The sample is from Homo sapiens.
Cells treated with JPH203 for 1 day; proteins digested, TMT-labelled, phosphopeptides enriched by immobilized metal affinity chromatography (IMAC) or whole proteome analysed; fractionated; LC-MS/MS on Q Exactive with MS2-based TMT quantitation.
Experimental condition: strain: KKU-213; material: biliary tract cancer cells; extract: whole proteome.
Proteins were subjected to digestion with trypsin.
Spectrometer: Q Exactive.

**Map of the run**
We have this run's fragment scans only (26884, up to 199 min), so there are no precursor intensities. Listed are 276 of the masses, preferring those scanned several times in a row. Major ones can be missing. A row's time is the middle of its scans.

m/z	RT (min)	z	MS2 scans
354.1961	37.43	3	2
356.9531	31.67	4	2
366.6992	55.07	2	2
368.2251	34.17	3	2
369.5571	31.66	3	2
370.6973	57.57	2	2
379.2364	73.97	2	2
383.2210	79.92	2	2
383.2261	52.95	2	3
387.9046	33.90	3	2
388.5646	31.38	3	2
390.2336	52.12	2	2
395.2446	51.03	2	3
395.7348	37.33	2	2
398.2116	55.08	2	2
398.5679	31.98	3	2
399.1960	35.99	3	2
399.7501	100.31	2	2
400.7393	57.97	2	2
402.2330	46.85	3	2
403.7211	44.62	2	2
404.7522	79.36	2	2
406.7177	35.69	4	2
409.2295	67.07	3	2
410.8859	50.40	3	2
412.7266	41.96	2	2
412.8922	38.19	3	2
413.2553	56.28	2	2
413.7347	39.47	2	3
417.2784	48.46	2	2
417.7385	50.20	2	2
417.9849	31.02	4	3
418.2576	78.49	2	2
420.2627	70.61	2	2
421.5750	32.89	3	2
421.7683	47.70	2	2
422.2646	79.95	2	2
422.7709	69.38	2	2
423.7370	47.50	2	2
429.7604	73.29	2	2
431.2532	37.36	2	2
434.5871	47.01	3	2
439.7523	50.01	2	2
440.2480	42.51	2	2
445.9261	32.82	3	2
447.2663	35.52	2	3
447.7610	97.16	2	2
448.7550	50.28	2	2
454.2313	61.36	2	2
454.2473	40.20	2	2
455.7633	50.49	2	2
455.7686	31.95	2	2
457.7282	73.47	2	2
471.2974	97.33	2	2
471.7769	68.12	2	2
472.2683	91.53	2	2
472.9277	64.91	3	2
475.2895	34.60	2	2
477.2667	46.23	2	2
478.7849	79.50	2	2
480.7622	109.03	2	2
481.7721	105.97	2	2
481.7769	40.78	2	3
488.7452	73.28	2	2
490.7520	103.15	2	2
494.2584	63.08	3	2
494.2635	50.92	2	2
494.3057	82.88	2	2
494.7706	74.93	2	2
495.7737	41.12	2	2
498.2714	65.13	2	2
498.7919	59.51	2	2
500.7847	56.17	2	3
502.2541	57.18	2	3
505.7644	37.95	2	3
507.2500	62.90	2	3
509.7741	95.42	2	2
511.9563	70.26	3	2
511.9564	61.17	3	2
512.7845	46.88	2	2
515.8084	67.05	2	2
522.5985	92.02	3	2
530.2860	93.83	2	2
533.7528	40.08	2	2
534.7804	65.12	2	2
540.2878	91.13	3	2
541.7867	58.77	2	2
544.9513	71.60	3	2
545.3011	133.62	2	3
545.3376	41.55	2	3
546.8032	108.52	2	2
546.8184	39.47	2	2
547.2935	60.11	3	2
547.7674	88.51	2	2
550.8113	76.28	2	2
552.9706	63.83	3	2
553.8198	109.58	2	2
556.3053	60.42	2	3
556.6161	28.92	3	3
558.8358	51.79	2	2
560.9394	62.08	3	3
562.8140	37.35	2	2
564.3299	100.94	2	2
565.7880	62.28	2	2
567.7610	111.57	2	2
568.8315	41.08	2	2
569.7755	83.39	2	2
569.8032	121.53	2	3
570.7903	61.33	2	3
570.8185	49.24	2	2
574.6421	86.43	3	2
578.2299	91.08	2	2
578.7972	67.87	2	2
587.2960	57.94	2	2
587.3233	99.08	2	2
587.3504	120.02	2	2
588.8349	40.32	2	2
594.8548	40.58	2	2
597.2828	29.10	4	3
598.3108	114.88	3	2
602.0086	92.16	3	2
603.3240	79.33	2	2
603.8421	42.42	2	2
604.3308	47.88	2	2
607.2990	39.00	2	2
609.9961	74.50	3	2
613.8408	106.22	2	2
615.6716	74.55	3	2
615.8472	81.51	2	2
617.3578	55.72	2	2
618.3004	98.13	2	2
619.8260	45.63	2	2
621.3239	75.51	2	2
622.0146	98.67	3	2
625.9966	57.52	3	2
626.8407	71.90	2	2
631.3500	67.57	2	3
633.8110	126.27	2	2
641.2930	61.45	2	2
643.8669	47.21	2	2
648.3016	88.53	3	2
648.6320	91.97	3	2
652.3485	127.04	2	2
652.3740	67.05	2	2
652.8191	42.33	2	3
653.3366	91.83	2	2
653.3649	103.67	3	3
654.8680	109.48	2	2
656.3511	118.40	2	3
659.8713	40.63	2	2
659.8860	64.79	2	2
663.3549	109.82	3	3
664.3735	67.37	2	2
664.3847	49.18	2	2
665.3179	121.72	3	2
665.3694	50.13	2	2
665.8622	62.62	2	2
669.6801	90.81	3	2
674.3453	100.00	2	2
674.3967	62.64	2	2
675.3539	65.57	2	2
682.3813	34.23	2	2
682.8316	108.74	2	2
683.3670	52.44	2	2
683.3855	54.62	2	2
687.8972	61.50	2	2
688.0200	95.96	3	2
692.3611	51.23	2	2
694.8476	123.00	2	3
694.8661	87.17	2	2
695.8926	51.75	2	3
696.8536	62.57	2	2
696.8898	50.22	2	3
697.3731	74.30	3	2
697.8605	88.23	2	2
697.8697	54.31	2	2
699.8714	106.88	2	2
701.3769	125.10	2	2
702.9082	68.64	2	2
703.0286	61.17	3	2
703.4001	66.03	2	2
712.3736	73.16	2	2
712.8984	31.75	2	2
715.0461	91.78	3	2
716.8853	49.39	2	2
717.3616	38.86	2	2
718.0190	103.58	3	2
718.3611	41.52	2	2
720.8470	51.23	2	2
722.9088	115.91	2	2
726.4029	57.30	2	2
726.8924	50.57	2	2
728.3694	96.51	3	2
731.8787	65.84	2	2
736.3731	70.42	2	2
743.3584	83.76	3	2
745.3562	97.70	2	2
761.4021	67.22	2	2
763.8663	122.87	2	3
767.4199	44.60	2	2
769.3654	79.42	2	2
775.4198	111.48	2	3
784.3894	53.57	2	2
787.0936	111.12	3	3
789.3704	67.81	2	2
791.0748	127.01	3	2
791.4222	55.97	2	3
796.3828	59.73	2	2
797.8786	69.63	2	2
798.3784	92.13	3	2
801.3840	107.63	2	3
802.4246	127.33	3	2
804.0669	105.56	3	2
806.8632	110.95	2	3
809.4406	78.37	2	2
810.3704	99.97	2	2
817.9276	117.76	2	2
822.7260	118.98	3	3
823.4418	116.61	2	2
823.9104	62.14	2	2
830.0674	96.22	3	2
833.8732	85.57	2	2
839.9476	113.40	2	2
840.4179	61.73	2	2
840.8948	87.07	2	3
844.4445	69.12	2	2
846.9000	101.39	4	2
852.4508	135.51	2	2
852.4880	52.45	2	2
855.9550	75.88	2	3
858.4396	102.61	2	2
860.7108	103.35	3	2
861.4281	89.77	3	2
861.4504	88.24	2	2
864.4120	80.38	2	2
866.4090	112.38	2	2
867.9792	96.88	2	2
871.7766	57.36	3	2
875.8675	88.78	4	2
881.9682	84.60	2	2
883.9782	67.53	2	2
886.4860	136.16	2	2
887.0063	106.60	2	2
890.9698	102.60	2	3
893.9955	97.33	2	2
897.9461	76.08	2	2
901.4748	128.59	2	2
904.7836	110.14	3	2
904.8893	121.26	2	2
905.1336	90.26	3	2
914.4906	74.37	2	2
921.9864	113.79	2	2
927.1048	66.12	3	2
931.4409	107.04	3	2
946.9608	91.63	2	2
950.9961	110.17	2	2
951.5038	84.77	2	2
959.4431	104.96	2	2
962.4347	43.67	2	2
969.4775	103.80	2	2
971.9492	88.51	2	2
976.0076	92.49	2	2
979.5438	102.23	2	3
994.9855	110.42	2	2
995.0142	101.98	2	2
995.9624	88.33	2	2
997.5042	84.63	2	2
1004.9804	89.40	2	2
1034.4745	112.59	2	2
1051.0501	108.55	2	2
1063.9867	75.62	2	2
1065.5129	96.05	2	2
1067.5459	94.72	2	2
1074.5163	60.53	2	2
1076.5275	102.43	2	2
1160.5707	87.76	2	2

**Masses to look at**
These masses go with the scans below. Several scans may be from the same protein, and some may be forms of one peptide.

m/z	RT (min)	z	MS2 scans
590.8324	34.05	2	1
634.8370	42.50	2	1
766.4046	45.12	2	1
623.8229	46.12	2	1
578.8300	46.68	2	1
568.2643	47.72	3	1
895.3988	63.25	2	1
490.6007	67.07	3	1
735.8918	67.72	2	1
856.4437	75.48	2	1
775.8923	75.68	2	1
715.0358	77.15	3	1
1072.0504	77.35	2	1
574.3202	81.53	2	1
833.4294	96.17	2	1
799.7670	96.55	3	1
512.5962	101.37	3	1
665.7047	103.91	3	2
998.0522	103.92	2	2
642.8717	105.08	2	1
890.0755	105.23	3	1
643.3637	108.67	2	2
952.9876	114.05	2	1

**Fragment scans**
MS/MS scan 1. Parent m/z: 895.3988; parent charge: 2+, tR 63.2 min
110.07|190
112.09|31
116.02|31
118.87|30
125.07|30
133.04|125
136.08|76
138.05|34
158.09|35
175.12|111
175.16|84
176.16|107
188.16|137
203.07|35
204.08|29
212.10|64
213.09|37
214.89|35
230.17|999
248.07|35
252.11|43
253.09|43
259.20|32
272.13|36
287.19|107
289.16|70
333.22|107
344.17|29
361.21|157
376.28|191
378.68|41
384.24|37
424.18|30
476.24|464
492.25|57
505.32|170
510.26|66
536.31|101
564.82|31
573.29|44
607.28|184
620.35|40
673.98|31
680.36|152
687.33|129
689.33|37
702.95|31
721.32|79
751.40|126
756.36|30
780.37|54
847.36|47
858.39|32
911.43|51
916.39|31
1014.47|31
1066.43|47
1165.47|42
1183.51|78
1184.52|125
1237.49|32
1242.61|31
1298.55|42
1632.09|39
Likeliest peptide: [TMT6plex]-MMN[Deamidated]GGHYTYSENR (confidence 99%)
Fragment ions:
| m/z | ion |
|---|---|
| 110.07 | immonium H |
| 112.09 | immonium R-NH3 |
| 136.08 | immonium Y |
| 158.09 | y1-NH3 |
| 175.12 | y1 |
| 230.17 | intact tag |
| 252.11 | GGH internal |
| 272.13 | y2-NH3 |
| 289.16 | y2 |
| 333.22 | a1 |
| 361.21 | b1 |
| 492.25 | b2 |
| 607.28 | b3 |
| 721.32 | b5 |
| 858.39 | b6 |
| 1183.51 | y10 |
| 1298.55 | y11 |

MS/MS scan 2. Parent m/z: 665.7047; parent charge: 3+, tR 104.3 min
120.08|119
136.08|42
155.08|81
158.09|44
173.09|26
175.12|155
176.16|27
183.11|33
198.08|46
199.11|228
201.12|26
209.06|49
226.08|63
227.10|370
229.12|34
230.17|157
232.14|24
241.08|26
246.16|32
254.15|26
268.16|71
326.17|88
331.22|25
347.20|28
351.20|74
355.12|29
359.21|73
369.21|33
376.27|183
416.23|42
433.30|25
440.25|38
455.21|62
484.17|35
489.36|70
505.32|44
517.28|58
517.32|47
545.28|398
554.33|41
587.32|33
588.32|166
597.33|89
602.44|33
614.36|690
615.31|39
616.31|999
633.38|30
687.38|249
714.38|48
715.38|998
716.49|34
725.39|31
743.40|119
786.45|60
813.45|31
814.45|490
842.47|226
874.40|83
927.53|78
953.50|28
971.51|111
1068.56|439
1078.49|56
Likeliest peptide: [TMT6plex]-EGEAVVLPEVEPGLTAR (confidence 99%)
Fragment ions:
| m/z | ion |
|---|---|
| 155.08 | PG internal |
| 158.09 | y1-NH3 |
| 173.09 | TA internal |
| 175.12 | y1 |
| 199.11 | PE-CO internal |
| 201.12 | EV-CO internal |
| 227.10 | PE internal |
| 229.12 | EV internal |
| 230.17 | intact tag |
| 246.16 | y2 |
| 268.16 | PGL internal |
| 326.17 | PEV internal |
| 331.22 | a1 |
| 347.20 | y3 |
| 359.21 | b1 |
| 369.21 | PGLT internal |
| 416.23 | b2 |
| 440.25 | PGLTA internal |
| 455.21 | PEVE internal |
| 517.28 | a3 |
| 545.28 | b3 |
| 588.32 | a4 |
| 597.33 | y6-NH3 |
| 614.36 | y6 |
| 616.31 | b4 |
| 687.38 | a5 |
| 715.38 | b5 |
| 725.39 | y7-H2O |
| 743.40 | y7 |
| 786.45 | a6 |
| 814.45 | b6 |
| 842.47 | y8 |
| 927.53 | b7 |
| 953.50 | y9-H2O |
| 971.51 | y9 |
| 1068.56 | y10 |

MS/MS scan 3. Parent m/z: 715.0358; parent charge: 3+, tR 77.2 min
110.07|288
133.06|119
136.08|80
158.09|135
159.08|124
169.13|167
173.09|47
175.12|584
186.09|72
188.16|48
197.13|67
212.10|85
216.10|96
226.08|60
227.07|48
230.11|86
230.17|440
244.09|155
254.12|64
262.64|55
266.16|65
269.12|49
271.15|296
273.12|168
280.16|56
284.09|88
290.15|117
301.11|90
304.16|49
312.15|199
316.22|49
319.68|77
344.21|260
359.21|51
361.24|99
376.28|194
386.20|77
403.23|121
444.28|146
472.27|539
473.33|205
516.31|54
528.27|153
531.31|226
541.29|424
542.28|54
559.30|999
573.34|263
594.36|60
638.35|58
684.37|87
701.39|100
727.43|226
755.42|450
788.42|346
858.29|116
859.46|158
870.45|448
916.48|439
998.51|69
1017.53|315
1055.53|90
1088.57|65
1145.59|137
Likeliest peptide: [TMT6plex]-NQSPVDQGATGASQGLLDR (confidence 99%)
Fragment ions:
| m/z | ion |
|---|---|
| 158.09 | y1-NH3 |
| 159.08 | TG internal |
| 169.13 | PV-CO internal |
| 173.09 | AT internal |
| 175.12 | y1 |
| 186.09 | QG internal |
| 197.13 | PV internal |
| 212.10 | GAT-H2O internal |
| 216.10 | QS internal |
| 230.11 | GAT internal |
| 230.17 | intact tag |
| 244.09 | DQ internal |
| 273.12 | y2-NH3 |
| 290.15 | y2 |
| 301.11 | DQG internal |
| 312.15 | PVD internal |
| 316.22 | a1 |
| 344.21 | b1 |
| 386.20 | y3-NH3 |
| 403.23 | y3 |
| 444.28 | a2 |
| 472.27 | b2 |
| 516.31 | y4 |
| 531.31 | a3 |
| 541.29 | b3-H2O |
| 542.28 | b3-NH3 |
| 559.30 | b3 |
| 573.34 | y5 |
| 638.35 | b4-H2O |
| 684.37 | y6-NH3 |
| 701.39 | y6 |
| 727.43 | a5 |
| 755.42 | b5 |
| 788.42 | y7 |
| 859.46 | y8 |
| 870.45 | b6 |
| 916.48 | y9 |
| 998.51 | b7 |
| 1017.53 | y10 |
| 1055.53 | b8 |
| 1088.57 | y11 |
| 1145.59 | y12 |

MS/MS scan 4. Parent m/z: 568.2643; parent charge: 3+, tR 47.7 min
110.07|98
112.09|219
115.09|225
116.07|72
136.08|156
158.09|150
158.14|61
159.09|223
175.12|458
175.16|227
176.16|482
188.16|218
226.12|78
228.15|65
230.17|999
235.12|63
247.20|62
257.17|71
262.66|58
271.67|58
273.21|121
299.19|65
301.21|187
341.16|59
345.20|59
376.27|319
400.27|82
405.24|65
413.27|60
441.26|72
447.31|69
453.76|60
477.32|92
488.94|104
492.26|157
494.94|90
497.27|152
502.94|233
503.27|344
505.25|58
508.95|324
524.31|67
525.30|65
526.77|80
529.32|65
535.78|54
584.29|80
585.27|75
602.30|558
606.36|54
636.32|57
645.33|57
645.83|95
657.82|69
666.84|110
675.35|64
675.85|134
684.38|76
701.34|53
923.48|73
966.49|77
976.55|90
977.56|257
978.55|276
Likeliest peptide: unidentified

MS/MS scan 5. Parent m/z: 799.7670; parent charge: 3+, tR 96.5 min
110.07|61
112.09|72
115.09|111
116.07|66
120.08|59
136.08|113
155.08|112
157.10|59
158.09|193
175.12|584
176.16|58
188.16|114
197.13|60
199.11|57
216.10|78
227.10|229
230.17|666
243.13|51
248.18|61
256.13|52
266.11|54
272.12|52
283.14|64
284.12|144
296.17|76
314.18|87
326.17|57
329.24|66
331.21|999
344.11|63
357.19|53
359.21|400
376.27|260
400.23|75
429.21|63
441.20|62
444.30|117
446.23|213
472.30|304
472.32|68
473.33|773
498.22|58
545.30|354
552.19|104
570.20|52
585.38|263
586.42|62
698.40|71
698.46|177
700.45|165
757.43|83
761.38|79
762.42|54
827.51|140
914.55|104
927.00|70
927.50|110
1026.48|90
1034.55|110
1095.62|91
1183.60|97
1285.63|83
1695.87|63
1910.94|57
Likeliest peptide: [TMT6plex]-EIIIEERPGQELTDVN[Deamidated]GVR (confidence 99%)
Fragment ions:
| m/z | ion |
|---|---|
| 112.09 | immonium R-NH3 |
| 155.08 | PG internal |
| 157.10 | GV internal |
| 158.09 | y1-NH3 |
| 175.12 | y1 |
| 230.17 | intact tag |
| 243.13 | IE internal |
| 272.12 | VN[Deamidated]G internal |
| 283.14 | PGQ internal |
| 314.18 | y3-NH3 |
| 331.21 | y3 |
| 359.21 | b1 |
| 429.21 | y4-NH3 |
| 444.30 | a2 |
| 446.23 | y4 |
| 472.30 | b2 |
| 545.30 | y5 |
| 585.38 | b3 |
| 698.46 | b4 |
| 761.38 | y7 |
| 762.42 | b11^2 |
| 827.51 | b5 |
| 927.00 | b14^2 |
| 927.50 | b14^2 M+1 |
| 1095.62 | b7-NH3 |
| 1285.63 | y12 |

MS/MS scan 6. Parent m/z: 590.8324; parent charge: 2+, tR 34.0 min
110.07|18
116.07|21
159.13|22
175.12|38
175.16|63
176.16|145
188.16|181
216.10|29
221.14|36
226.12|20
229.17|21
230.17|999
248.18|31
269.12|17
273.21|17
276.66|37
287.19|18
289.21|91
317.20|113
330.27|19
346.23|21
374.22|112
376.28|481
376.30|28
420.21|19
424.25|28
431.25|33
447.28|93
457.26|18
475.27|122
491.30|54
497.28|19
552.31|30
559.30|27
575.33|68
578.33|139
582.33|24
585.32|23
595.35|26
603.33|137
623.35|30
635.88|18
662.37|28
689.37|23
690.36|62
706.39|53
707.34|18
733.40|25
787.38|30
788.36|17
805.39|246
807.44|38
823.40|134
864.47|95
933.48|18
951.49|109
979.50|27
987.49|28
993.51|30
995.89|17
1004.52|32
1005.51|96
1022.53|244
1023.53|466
Likeliest peptide: [TMT6plex]-SGTQSDK[TMT6plex] (confidence 99%)
Fragment ions:
| m/z | ion |
|---|---|
| 230.17 | intact tag |
| 289.21 | a1 |
| 317.20 | b1 |
| 346.23 | a2 |
| 374.22 | b2 |
| 376.28 | y1 |
| 447.28 | a3 |
| 457.26 | b3-H2O |
| 475.27 | b3 |
| 491.30 | y2 |
| 575.33 | a4 |
| 578.33 | y3 |
| 585.32 | b4-H2O |
| 603.33 | b4 |
| 662.37 | a5 |
| 689.37 | y4-NH3 |
| 690.36 | b5 |
| 706.39 | y4 |
| 787.38 | b6-H2O |
| 788.36 | b6-NH3 |
| 805.39 | b6 |
| 807.44 | y5 |
| 864.47 | y6 |

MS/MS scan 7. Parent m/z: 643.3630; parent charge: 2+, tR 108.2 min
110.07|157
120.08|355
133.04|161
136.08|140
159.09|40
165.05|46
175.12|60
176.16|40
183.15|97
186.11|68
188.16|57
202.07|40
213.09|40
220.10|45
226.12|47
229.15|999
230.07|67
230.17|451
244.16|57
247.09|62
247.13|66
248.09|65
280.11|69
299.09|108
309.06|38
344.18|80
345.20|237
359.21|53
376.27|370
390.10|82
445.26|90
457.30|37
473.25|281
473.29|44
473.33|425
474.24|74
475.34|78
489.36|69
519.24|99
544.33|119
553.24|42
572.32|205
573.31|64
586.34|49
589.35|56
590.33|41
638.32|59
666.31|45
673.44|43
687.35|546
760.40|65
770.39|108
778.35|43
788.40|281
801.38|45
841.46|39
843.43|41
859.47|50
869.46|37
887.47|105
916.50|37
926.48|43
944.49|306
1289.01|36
Likeliest peptide: [TMT6plex]-DQVN[Deamidated]TVGIPI (confidence 98%)
Fragment ions:
| m/z | ion |
|---|---|
| 229.15 | y2 |
| 230.17 | intact tag |
| 345.20 | b1 |
| 445.26 | a2 |
| 473.25 | b2 |
| 544.33 | a3 |
| 572.32 | b3 |
| 687.35 | b4 |
| 760.40 | a5 |
| 770.39 | b5-H2O |
| 788.40 | b5 |
| 859.47 | a6 |
| 869.46 | b6-H2O |
| 887.47 | b6 |
| 916.50 | a7 |
| 926.48 | b7-H2O |
| 944.49 | b7 |

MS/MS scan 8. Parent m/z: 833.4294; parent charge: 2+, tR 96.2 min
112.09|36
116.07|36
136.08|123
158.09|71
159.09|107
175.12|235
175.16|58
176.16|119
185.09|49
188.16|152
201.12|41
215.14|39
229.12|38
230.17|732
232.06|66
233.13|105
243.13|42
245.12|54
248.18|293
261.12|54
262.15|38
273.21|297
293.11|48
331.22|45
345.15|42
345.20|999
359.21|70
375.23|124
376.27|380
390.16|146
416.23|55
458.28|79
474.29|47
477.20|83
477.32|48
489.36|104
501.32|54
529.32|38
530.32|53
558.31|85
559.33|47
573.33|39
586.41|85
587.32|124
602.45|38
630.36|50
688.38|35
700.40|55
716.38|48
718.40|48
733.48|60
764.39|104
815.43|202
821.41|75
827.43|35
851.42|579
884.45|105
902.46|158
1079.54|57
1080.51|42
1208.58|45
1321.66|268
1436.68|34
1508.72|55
Likeliest peptide: [TMT6plex]-N[Deamidated]IEIDSPYEISR (confidence 99%)
Fragment ions:
| m/z | ion |
|---|---|
| 112.09 | immonium R-NH3 |
| 136.08 | immonium Y |
| 158.09 | y1-NH3 |
| 175.12 | y1 |
| 185.09 | SP internal |
| 201.12 | IS internal |
| 215.14 | IE-CO internal |
| 229.12 | ID internal |
| 230.17 | intact tag |
| 233.13 | PY-CO internal |
| 243.13 | IE internal |
| 245.12 | y2-NH3 |
| 261.12 | PY internal |
| 262.15 | y2 |
| 293.11 | YE internal |
| 345.20 | b1 |
| 375.23 | y3 |
| 390.16 | PYE internal |
| 458.28 | b2 |
| 477.20 | SPYE internal |
| 559.33 | a3 |
| 587.32 | b3 |
| 700.40 | b4 |
| 764.39 | y6 |
| 815.43 | b5 |
| 851.42 | y7 |
| 884.45 | b6-H2O |
| 902.46 | b6 |
| 1079.54 | y9 |
| 1208.58 | y10 |
| 1321.66 | y11 |

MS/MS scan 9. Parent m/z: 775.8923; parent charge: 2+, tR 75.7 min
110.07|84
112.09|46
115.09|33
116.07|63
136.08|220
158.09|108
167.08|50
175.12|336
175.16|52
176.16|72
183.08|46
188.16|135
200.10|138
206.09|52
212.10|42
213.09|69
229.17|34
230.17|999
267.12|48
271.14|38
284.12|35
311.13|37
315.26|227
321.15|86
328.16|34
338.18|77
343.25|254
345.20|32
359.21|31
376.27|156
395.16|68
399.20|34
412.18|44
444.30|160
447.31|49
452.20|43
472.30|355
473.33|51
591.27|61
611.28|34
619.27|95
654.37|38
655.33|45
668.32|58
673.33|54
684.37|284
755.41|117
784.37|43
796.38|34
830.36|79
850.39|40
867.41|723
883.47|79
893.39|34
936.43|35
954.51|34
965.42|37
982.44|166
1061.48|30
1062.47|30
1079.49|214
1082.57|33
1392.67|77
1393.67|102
Likeliest peptide: [TMT6plex]-LEPN[Deamidated]AQAQMYR (confidence 99%)
Fragment ions:
| m/z | ion |
|---|---|
| 112.09 | immonium R-NH3 |
| 136.08 | immonium Y |
| 158.09 | y1-NH3 |
| 175.12 | y1 |
| 200.10 | AQ internal |
| 213.09 | PN[Deamidated] internal |
| 230.17 | intact tag |
| 271.14 | AQA internal |
| 284.12 | PN[Deamidated]A internal |
| 315.26 | a1 |
| 321.15 | y2-NH3 |
| 328.16 | QAQ internal |
| 338.18 | y2 |
| 343.25 | b1 |
| 399.20 | AQAQ internal |
| 412.18 | PN[Deamidated]AQ internal |
| 444.30 | a2 |
| 452.20 | y3-NH3 |
| 472.30 | b2 |
| 611.28 | PN[Deamidated]AQAQ internal |
| 668.32 | y5 |
| 684.37 | b4 |
| 755.41 | b5 |
| 796.38 | y6 |
| 850.39 | y7-NH3 |
| 867.41 | y7 |
| 883.47 | b6 |
| 954.51 | b7 |
| 965.42 | y8-NH3 |
| 982.44 | y8 |
| 1062.47 | y9-NH3 |
| 1079.49 | y9 |
| 1082.57 | b8 |

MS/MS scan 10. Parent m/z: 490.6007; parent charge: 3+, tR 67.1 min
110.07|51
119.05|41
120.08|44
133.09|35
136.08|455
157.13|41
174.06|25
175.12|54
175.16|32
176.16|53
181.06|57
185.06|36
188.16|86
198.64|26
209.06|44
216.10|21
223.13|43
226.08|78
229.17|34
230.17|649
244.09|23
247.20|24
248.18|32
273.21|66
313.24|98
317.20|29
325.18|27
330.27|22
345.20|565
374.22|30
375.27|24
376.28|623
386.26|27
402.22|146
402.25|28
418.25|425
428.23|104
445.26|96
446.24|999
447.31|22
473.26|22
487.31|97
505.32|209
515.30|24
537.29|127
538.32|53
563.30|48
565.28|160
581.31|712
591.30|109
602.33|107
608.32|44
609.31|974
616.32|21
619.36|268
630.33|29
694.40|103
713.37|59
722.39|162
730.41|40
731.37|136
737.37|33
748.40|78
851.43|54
Likeliest peptide: [TMT6plex]-DTYIENEK[TMT6plex] (confidence 99%)
Fragment ions:
| m/z | ion |
|---|---|
| 136.08 | immonium Y |
| 216.10 | EN-CO internal |
| 226.08 | EN-H2O internal |
| 230.17 | intact tag |
| 244.09 | EN internal |
| 317.20 | a1 |
| 345.20 | b1 |
| 376.28 | y1 |
| 418.25 | a2 |
| 428.23 | b2-H2O |
| 446.24 | b2 |
| 487.31 | y2-H2O |
| 505.32 | y2 |
| 563.30 | y7^2 |
| 581.31 | a3 |
| 591.30 | b3-H2O |
| 602.33 | y3-NH3 |
| 609.31 | b3 |
| 619.36 | y3 |
| 694.40 | a4 |
| 722.39 | b4 |
| 731.37 | y4-NH3 |
| 748.40 | y4 |
| 851.43 | b5 |

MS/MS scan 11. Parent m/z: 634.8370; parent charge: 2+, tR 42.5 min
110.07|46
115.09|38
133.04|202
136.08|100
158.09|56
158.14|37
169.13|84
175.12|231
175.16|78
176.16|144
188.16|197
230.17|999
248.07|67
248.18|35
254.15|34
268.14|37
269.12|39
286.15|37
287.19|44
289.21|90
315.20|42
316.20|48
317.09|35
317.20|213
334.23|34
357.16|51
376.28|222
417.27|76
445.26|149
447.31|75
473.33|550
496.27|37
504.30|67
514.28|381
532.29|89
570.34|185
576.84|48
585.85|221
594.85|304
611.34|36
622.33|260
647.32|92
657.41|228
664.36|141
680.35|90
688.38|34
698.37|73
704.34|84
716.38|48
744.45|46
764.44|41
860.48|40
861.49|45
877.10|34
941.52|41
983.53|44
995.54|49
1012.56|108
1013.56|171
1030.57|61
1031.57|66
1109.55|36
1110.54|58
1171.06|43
Likeliest peptide: [TMT6plex]-SQS[Phospho]PSPK[TMT6plex] (confidence 90%)
Fragment ions:
| m/z | ion |
|---|---|
| 230.17 | intact tag |
| 289.21 | a1 |
| 317.20 | b1 |
| 376.28 | y1 |
| 417.27 | a2 |
| 445.26 | b2 |
| 473.33 | y2 |
| 514.28 | b3-H3PO4 |
| 585.85 | precursor-H3PO4^2 |
| 611.34 | b4-H3PO4 |
| 657.41 | y4 |
| 698.37 | b5-H3PO4 |

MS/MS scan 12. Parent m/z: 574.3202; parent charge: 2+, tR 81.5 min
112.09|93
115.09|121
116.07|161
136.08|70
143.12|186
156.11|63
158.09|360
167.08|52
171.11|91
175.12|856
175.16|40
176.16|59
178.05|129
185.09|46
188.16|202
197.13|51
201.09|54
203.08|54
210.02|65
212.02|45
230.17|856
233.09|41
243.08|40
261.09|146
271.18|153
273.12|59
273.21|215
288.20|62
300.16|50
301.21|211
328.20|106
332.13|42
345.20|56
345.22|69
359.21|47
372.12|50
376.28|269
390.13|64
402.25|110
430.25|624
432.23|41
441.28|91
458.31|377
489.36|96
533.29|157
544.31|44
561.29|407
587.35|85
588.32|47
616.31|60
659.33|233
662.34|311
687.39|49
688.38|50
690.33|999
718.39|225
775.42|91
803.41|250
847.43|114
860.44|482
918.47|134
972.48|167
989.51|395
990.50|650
Likeliest peptide: [TMT6plex]-AEMELGLR (confidence 99%)
Fragment ions:
| m/z | ion |
|---|---|
| 112.09 | immonium R-NH3 |
| 143.12 | LG-CO internal |
| 158.09 | y1-NH3 |
| 171.11 | LG internal |
| 175.12 | y1 |
| 230.17 | intact tag |
| 233.09 | EM-CO internal |
| 243.08 | EM-H2O internal |
| 261.09 | EM internal |
| 271.18 | y2-NH3 |
| 273.21 | a1 |
| 288.20 | y2 |
| 300.16 | ELG internal |
| 301.21 | b1 |
| 328.20 | y3-NH3 |
| 345.22 | y3 |
| 372.12 | EME-H2O internal |
| 390.13 | EME internal |
| 402.25 | a2 |
| 430.25 | b2 |
| 441.28 | y4-NH3 |
| 458.31 | y4 |
| 533.29 | a3 |
| 561.29 | b3 |
| 587.35 | y5 |
| 662.34 | a4 |
| 690.33 | b4 |
| 718.39 | y6 |
| 775.42 | a5 |
| 803.41 | b5 |
| 847.43 | y7 |
| 860.44 | b6 |

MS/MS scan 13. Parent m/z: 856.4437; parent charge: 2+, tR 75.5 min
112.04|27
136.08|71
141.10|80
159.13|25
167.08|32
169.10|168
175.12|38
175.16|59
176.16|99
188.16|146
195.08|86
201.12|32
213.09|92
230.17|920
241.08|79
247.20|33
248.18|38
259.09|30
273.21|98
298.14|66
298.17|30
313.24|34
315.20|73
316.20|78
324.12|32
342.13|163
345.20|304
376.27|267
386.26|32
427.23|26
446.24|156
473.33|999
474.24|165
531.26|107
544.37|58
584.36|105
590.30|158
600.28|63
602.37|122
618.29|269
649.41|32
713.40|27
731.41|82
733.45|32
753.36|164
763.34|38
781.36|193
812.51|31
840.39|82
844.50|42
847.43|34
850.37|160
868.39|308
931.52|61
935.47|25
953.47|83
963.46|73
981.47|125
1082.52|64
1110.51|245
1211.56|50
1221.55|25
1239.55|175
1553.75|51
Likeliest peptide: [TMT6plex]-DEGSYSLEEPK[TMT6plex] (confidence 99%)
Fragment ions:
| m/z | ion |
|---|---|
| 136.08 | immonium Y |
| 201.12 | SL internal |
| 230.17 | intact tag |
| 241.08 | EE-H2O internal |
| 259.09 | EE internal |
| 345.20 | b1 |
| 376.27 | y1 |
| 446.24 | a2 |
| 473.33 | y2 |
| 474.24 | b2 |
| 531.26 | b3 |
| 584.36 | y3-H2O |
| 590.30 | a4 |
| 600.28 | b4-H2O |
| 602.37 | y3 |
| 618.29 | b4 |
| 713.40 | y4-H2O |
| 731.41 | y4 |
| 753.36 | a5 |
| 763.34 | b5-H2O |
| 781.36 | b5 |
| 840.39 | a6 |
| 844.50 | y5 |
| 847.43 | precursor-H2O^2 |
| 850.37 | b6-H2O |
| 868.39 | b6 |
| 931.52 | y6 |
| 953.47 | a7 |
| 963.46 | b7-H2O |
| 981.47 | b7 |
| 1082.52 | a8 |
| 1110.51 | b8 |
| 1211.56 | a9 |
| 1221.55 | b9-H2O |
| 1239.55 | b9 |

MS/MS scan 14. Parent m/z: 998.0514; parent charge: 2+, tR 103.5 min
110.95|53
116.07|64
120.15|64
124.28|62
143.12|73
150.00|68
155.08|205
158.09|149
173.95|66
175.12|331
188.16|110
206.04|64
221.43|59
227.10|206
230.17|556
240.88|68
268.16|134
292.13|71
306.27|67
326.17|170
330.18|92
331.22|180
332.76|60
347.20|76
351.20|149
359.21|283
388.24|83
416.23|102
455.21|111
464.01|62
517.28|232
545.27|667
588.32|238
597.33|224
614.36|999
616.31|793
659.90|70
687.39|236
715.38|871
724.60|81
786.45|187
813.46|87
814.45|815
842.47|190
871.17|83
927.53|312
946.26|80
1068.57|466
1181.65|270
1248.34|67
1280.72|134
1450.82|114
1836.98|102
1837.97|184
The same neutral mass as scan 2, at another charge. Recurring here: that scan's b5, b6, b7, y1, y3, y6, y8 and y10.
Likeliest peptide: [TMT6plex]-EGEAVVLPEVEPGLTAR (confidence 99%)
Fragment ions:
| m/z | ion |
|---|---|
| 155.08 | PG internal |
| 158.09 | y1-NH3 |
| 175.12 | y1 |
| 227.10 | PE internal |
| 230.17 | intact tag |
| 268.16 | PGL internal |
| 326.17 | PEV internal |
| 330.18 | y3-NH3 |
| 331.22 | a1 |
| 347.20 | y3 |
| 359.21 | b1 |
| 388.24 | a2 |
| 416.23 | b2 |
| 455.21 | PEVE internal |
| 517.28 | a3 |
| 545.27 | b3 |
| 588.32 | a4 |
| 597.33 | y6-NH3 |
| 614.36 | y6 |
| 616.31 | b4 |
| 687.39 | a5 |
| 715.38 | b5 |
| 786.45 | a6 |
| 814.45 | b6 |
| 842.47 | y8 |
| 927.53 | b7 |
| 1068.57 | y10 |
| 1181.65 | y11 |
| 1280.72 | y12 |
| 1450.82 | y14 |

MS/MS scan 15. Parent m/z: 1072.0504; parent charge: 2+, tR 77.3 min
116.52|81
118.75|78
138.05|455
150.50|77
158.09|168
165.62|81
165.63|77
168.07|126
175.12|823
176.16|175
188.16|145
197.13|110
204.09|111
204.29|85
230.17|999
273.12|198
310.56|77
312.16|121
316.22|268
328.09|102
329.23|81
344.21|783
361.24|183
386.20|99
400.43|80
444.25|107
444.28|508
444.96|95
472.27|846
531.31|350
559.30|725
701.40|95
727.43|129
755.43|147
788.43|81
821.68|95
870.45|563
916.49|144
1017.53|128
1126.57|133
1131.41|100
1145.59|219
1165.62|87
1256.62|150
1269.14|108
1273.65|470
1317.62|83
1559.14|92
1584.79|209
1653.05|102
Same neutral mass as scan 3, at another charge and at about the same time. Shared peaks include scan 3's b5, b6, y1, y6, y7, y9, y10 and y12.
Likeliest peptide: [TMT6plex]-NQSPVDQGATGASQGLLDR (confidence 99%)
Fragment ions:
| m/z | ion |
|---|---|
| 158.09 | y1-NH3 |
| 175.12 | y1 |
| 197.13 | PV internal |
| 230.17 | intact tag |
| 273.12 | y2-NH3 |
| 312.16 | PVD internal |
| 316.22 | a1 |
| 344.21 | b1 |
| 386.20 | y3-NH3 |
| 444.28 | a2 |
| 472.27 | b2 |
| 531.31 | a3 |
| 559.30 | b3 |
| 701.40 | y6 |
| 727.43 | a5 |
| 755.43 | b5 |
| 788.43 | y7 |
| 870.45 | b6 |
| 916.49 | y9 |
| 1017.53 | y10 |
| 1126.57 | b9 |
| 1145.59 | y12 |
| 1256.62 | y13-NH3 |
| 1273.65 | y13 |
| 1584.79 | y16 |

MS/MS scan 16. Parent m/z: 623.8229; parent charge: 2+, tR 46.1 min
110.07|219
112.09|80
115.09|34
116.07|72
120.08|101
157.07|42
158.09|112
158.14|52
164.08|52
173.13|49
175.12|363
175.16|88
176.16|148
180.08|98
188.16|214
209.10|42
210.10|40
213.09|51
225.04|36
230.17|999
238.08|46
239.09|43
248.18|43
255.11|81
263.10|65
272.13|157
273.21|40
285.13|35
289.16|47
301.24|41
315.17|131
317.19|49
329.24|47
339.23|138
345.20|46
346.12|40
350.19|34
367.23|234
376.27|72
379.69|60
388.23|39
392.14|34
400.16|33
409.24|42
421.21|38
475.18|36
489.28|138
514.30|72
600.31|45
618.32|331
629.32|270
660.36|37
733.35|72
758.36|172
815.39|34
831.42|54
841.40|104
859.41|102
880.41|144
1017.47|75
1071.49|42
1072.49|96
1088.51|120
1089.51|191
Likeliest peptide: [TMT6plex]-HFDETVNR (confidence 99%)
Fragment ions:
| m/z | ion |
|---|---|
| 110.07 | immonium H |
| 112.09 | immonium R-NH3 |
| 120.08 | immonium F |
| 158.09 | y1-NH3 |
| 175.12 | y1 |
| 230.17 | intact tag |
| 263.10 | FD internal |
| 272.13 | y2-NH3 |
| 289.16 | y2 |
| 315.17 | TVN internal |
| 339.23 | a1 |
| 346.12 | DET internal |
| 367.23 | b1 |
| 379.69 | b4^2 |
| 388.23 | y3 |
| 392.14 | FDE internal |
| 421.21 | b5-H2O^2 |
| 489.28 | y4 |
| 514.30 | b2 |
| 600.31 | y5-H2O |
| 618.32 | y5 |
| 629.32 | b3 |
| 733.35 | y6 |
| 758.36 | b4 |
| 831.42 | a5 |
| 841.40 | b5-H2O |
| 859.41 | b5 |
| 880.41 | y7 |

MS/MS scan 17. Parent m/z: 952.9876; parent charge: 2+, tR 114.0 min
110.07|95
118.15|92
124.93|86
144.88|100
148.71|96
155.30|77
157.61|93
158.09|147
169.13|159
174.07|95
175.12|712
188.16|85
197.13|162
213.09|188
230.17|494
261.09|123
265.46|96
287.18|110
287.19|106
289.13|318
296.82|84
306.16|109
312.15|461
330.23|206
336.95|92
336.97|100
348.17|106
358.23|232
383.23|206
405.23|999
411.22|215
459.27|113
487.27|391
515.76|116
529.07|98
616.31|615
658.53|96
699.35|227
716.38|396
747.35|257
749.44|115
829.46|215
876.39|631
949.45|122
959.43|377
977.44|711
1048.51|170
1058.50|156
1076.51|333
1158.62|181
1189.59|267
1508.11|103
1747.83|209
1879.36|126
Likeliest peptide: [TMT6plex]-GAEEMETVIPVDVMR (confidence 99%)
Fragment ions:
| m/z | ion |
|---|---|
| 158.09 | y1-NH3 |
| 169.13 | PV-CO internal |
| 175.12 | y1 |
| 197.13 | PV internal |
| 230.17 | intact tag |
| 261.09 | EM internal |
| 287.19 | b1 |
| 289.13 | y2-NH3 |
| 306.16 | y2 |
| 312.15 | PVD internal |
| 330.23 | a2 |
| 358.23 | b2 |
| 405.23 | y3 |
| 411.22 | PVDV internal |
| 459.27 | a3 |
| 487.27 | b3 |
| 616.31 | b4 |
| 699.35 | y6-NH3 |
| 716.38 | y6 |
| 747.35 | b5 |
| 829.46 | y7 |
| 876.39 | b6 |
| 949.45 | a7 |
| 959.43 | b7-H2O |
| 977.44 | b7 |
| 1048.51 | a8 |
| 1058.50 | b8-H2O |
| 1076.51 | b8 |
| 1158.62 | y10 |
| 1189.59 | b9 |

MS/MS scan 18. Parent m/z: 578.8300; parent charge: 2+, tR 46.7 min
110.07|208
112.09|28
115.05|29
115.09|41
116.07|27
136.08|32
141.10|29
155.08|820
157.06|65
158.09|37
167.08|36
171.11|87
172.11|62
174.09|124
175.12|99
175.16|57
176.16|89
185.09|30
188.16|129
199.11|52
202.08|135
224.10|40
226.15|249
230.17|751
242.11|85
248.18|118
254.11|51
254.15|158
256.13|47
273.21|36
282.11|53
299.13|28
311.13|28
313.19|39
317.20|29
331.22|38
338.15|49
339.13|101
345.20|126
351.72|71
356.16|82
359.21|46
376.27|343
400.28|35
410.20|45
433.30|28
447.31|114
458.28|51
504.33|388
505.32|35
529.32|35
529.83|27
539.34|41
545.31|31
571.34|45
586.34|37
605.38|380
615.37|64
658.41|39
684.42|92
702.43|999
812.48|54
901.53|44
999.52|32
Likeliest peptide: NSPGVPTGAK[TMT6plex] (confidence 99%)
Fragment ions:
| m/z | ion |
|---|---|
| 174.09 | a2 |
| 202.08 | b2 |
| 224.10 | SPG-H2O internal |
| 230.17 | intact tag |
| 242.11 | SPG internal |
| 254.15 | PGV internal |
| 256.13 | PTG internal |
| 282.11 | b3-NH3 |
| 299.13 | b3 |
| 338.15 | b4-H2O |
| 339.13 | b4-NH3 |
| 351.72 | y5^2 |
| 356.16 | b4 |
| 376.27 | y1 |
| 447.31 | y2 |
| 504.33 | y3 |
| 605.38 | y4 |
| 684.42 | y5-H2O |
| 702.43 | y5 |

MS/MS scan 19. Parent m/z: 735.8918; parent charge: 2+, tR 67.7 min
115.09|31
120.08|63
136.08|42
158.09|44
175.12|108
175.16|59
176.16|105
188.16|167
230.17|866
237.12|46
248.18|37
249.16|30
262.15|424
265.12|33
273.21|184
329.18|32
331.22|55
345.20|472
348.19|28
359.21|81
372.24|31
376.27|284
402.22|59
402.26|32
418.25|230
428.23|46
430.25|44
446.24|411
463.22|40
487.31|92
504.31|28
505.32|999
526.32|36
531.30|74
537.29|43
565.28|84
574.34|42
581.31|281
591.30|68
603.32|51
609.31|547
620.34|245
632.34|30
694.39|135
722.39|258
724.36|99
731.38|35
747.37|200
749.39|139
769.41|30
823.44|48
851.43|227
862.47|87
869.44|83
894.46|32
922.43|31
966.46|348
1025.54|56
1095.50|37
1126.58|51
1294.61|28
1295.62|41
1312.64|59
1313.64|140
Compared with scan 10, the neutral mass is about 0.99 Da heavier. Recurring here: scan 10's b1, b2, b3, b4, b5, y1 and y2. Moved by the same mass: scan 10's y3 to 620.34, y4 to 749.39.
Likeliest peptide: [TMT6plex]-DTYIEN[Deamidated]EK[TMT6plex] (confidence 99%)
Fragment ions:
| m/z | ion |
|---|---|
| 136.08 | immonium Y |
| 230.17 | intact tag |
| 237.12 | TY-CO internal |
| 265.12 | TY internal |
| 345.20 | b1 |
| 376.27 | y1 |
| 418.25 | a2 |
| 428.23 | b2-H2O |
| 446.24 | b2 |
| 487.31 | y2-H2O |
| 505.32 | y2 |
| 581.31 | a3 |
| 591.30 | b3-H2O |
| 603.32 | y3-NH3 |
| 609.31 | b3 |
| 620.34 | y3 |
| 694.39 | a4 |
| 722.39 | b4 |
| 731.38 | y4-H2O |
| 749.39 | y4 |
| 823.44 | a5 |
| 851.43 | b5 |
| 862.47 | y5 |
| 966.46 | b6 |
| 1025.54 | y6 |
| 1095.50 | b7 |
| 1126.58 | y7 |

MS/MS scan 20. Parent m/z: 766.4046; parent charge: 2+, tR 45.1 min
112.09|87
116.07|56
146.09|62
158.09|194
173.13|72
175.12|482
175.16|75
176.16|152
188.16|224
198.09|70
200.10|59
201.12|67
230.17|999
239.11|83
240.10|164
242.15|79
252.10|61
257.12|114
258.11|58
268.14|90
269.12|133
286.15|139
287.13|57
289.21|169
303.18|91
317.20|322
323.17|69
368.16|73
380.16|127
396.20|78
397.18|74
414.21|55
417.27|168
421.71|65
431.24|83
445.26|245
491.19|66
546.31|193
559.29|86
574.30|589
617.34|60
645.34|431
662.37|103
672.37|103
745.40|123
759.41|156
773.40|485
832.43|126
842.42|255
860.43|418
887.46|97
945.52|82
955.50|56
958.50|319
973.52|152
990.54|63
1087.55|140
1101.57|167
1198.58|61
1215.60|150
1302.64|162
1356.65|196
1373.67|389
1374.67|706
Likeliest peptide: [TMT6plex]-SQEAQSLQQQR (confidence 99%)
Fragment ions:
| m/z | ion |
|---|---|
| 112.09 | immonium R-NH3 |
| 158.09 | y1-NH3 |
| 173.13 | SL-CO internal |
| 175.12 | y1 |
| 200.10 | AQ internal |
| 201.12 | SL internal |
| 230.17 | intact tag |
| 240.10 | QE-H2O internal |
| 242.15 | LQ internal |
| 257.12 | QQ internal |
| 258.11 | QE internal |
| 269.12 | AQS-H2O internal |
| 286.15 | y2-NH3 |
| 287.13 | AQS internal |
| 289.21 | a1 |
| 303.18 | y2 |
| 317.20 | b1 |
| 414.21 | y3-NH3 |
| 417.27 | a2 |
| 431.24 | y3 |
| 445.26 | b2 |
| 546.31 | a3 |
| 559.29 | y4 |
| 574.30 | b3 |
| 617.34 | a4 |
| 645.34 | b4 |
| 672.37 | y5 |
| 745.40 | a5 |
| 759.41 | y6 |
| 773.40 | b5 |
| 832.43 | a6 |
| 842.42 | b6-H2O |
| 860.43 | b6 |
| 887.46 | y7 |
| 945.52 | a7 |
| 955.50 | b7-H2O |
| 958.50 | y8 |
| 973.52 | b7 |
| 1087.55 | y9 |
| 1101.57 | b8 |
| 1198.58 | y10-NH3 |
| 1215.60 | y10 |

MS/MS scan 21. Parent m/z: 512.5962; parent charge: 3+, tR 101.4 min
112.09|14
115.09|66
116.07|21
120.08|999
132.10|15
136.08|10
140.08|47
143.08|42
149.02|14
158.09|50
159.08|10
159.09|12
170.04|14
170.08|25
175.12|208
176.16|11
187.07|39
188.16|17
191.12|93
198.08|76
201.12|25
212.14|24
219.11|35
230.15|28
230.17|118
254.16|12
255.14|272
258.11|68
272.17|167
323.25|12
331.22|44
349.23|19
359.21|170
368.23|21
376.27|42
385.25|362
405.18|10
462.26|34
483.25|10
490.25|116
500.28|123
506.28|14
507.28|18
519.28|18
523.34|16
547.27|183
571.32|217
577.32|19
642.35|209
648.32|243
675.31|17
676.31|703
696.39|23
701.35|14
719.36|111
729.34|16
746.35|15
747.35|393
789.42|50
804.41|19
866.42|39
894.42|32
Likeliest peptide: [TMT6plex]-EMGEAFAADIPR (confidence 99%)
Fragment ions:
| m/z | ion |
|---|---|
| 112.09 | immonium R-NH3 |
| 115.09 | AA-CO internal |
| 120.08 | immonium F |
| 143.08 | AA internal |
| 158.09 | y1-NH3 |
| 159.08 | GE-CO internal |
| 175.12 | y1 |
| 187.07 | GE internal |
| 191.12 | AF-CO internal |
| 219.11 | AF internal |
| 230.17 | intact tag |
| 254.16 | y2-H2O |
| 255.14 | y2-NH3 |
| 258.11 | GEA internal |
| 272.17 | y2 |
| 331.22 | a1 |
| 359.21 | b1 |
| 368.23 | y3-NH3 |
| 385.25 | y3 |
| 405.18 | GEAF internal |
| 462.26 | a2 |
| 483.25 | y4-NH3 |
| 490.25 | b2 |
| 500.28 | y4 |
| 519.28 | a3 |
| 547.27 | b3 |
| 571.32 | y5 |
| 642.35 | y6 |
| 648.32 | a4 |
| 676.31 | b4 |
| 719.36 | a5 |
| 729.34 | b5-H2O |
| 747.35 | b5 |
| 789.42 | y7 |
| 866.42 | a6 |
| 894.42 | b6 |

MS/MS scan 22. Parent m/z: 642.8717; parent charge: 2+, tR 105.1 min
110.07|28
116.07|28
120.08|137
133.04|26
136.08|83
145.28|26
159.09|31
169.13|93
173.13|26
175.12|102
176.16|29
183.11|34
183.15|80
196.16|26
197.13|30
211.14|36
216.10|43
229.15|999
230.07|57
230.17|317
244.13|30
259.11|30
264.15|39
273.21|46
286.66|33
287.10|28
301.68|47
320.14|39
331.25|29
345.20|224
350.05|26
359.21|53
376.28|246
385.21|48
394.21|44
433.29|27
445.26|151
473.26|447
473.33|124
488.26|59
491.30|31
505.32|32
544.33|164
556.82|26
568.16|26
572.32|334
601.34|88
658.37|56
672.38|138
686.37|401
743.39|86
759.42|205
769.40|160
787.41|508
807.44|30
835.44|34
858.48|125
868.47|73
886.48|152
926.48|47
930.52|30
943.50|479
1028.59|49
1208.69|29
Against scan 7, this peptide measures about 0.98 Da lighter. Shared peaks include that scan's b1, b2, b3 and y2. Moved by the same mass: scan 7's b4 to 686.37, b5 to 787.41, b6 to 886.48, b7 to 943.50.
Likeliest peptide: [TMT6plex]-DQVNTVGIPI (confidence 99%)
Fragment ions:
| m/z | ion |
|---|---|
| 211.14 | y2-H2O |
| 216.10 | NT internal |
| 229.15 | y2 |
| 230.17 | intact tag |
| 345.20 | b1 |
| 445.26 | a2 |
| 473.26 | b2 |
| 544.33 | a3 |
| 572.32 | b3 |
| 658.37 | a4 |
| 686.37 | b4 |
| 759.42 | a5 |
| 769.40 | b5-H2O |
| 787.41 | b5 |
| 858.48 | a6 |
| 868.47 | b6-H2O |
| 886.48 | b6 |
| 926.48 | b7-NH3 |
| 943.50 | b7 |

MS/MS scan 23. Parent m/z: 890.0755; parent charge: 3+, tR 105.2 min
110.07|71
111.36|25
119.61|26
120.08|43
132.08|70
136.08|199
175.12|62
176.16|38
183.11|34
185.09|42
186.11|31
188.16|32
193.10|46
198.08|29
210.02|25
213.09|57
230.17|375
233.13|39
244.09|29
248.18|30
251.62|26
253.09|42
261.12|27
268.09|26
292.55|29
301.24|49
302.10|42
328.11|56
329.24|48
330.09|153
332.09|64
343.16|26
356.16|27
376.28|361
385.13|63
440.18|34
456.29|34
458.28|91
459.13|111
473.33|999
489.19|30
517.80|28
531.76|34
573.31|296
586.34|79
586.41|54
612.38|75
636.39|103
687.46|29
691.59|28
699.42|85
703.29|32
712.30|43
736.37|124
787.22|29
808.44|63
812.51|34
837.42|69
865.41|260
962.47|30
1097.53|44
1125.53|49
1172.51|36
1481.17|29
Likeliest peptide: [TMT6plex]-VEDYEPYPDDGMGYGDYPK[TMT6plex] (confidence 99%)
Fragment ions:
| m/z | ion |
|---|---|
| 136.08 | immonium Y |
| 185.09 | PD-CO internal |
| 213.09 | PD internal |
| 230.17 | intact tag |
| 233.13 | PY-CO internal |
| 261.12 | PY internal |
| 301.24 | a1 |
| 328.11 | PDD internal |
| 329.24 | b1 |
| 376.28 | y1 |
| 385.13 | PDDG internal |
| 458.28 | b2 |
| 473.33 | y2 |
| 573.31 | b3 |
| 636.39 | y3 |
| 736.37 | b4 |
| 808.44 | y5 |
| 837.42 | a5 |
| 865.41 | b5 |
| 962.47 | b6 |
| 1097.53 | a7 |
| 1125.53 | b7 |

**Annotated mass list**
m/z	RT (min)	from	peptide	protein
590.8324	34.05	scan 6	[TMT6plex]-SGTQSDK[TMT6plex]	HDLBP
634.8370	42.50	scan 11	[TMT6plex]-SQS[Phospho]PSPK[TMT6plex]	SCAF11
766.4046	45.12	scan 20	[TMT6plex]-SQEAQSLQQQR	GOLGA2
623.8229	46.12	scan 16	[TMT6plex]-HFDETVNR	RPN1
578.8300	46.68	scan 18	NSPGVPTGAK[TMT6plex]	GOLGA2
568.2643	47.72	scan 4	unknown	-
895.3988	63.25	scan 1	[TMT6plex]-MMN[Deamidated]GGHYTYSENR	PARK7
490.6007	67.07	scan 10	[TMT6plex]-DTYIENEK[TMT6plex]	RPN1
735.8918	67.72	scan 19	[TMT6plex]-DTYIEN[Deamidated]EK[TMT6plex]	RPN1
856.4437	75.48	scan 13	[TMT6plex]-DEGSYSLEEPK[TMT6plex]	SDC1
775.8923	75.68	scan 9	[TMT6plex]-LEPN[Deamidated]AQAQMYR	AP2A1
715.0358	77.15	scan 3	[TMT6plex]-NQSPVDQGATGASQGLLDR	SDC1
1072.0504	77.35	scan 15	[TMT6plex]-NQSPVDQGATGASQGLLDR	SDC1
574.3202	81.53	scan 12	[TMT6plex]-AEMELGLR	HK1
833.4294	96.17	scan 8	[TMT6plex]-N[Deamidated]IEIDSPYEISR	RPN1
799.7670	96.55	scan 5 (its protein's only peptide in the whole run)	[TMT6plex]-EIIIEERPGQELTDVN[Deamidated]GVR	MRI1 (rests on one peptide)
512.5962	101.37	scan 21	[TMT6plex]-EMGEAFAADIPR	AP2A1
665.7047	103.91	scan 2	[TMT6plex]-EGEAVVLPEVEPGLTAR	SDC1
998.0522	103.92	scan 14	[TMT6plex]-EGEAVVLPEVEPGLTAR	SDC1
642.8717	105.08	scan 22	[TMT6plex]-DQVNTVGIPI	EPHA2
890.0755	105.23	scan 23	[TMT6plex]-VEDYEPYPDDGMGYGDYPK[TMT6plex]	NDUFB8
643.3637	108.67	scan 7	[TMT6plex]-DQVN[Deamidated]TVGIPI	EPHA2
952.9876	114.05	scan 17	[TMT6plex]-GAEEMETVIPVDVMR	PARK7

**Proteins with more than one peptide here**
- Scans 1 and 17: 2 peptides of Parkinson disease protein 7 (PARK7, Q99497). These scans cover residues 13-27 and 133-145 of its 189 residues.
- Scans 2, 3, 13, 14 and 15: 3 peptides of Syndecan-1 (SDC1, P18827). These scans cover residues 101-117, 231-249 and 282-292 of its 310 residues.
- Scans 8, 10, 16 and 19: 3 peptides of Dolichyl-diphosphooligosaccharide--protein glycosyltransferase subunit 1 (RPN1, P04843). These scans cover residues 380-391, 495-502 and 580-587 of its 607 residues.
- Scans 9 and 21: 2 peptides of AP-2 complex subunit alpha-1 (AP2A1, O95782). These scans cover residues 142-153 and 945-955 of its 977 residues.
- Scans 18 and 20: 2 peptides of Golgin subfamily A member 2 (GOLGA2, Q08379). These scans cover residues 36-45 and 602-612 of its 1002 residues.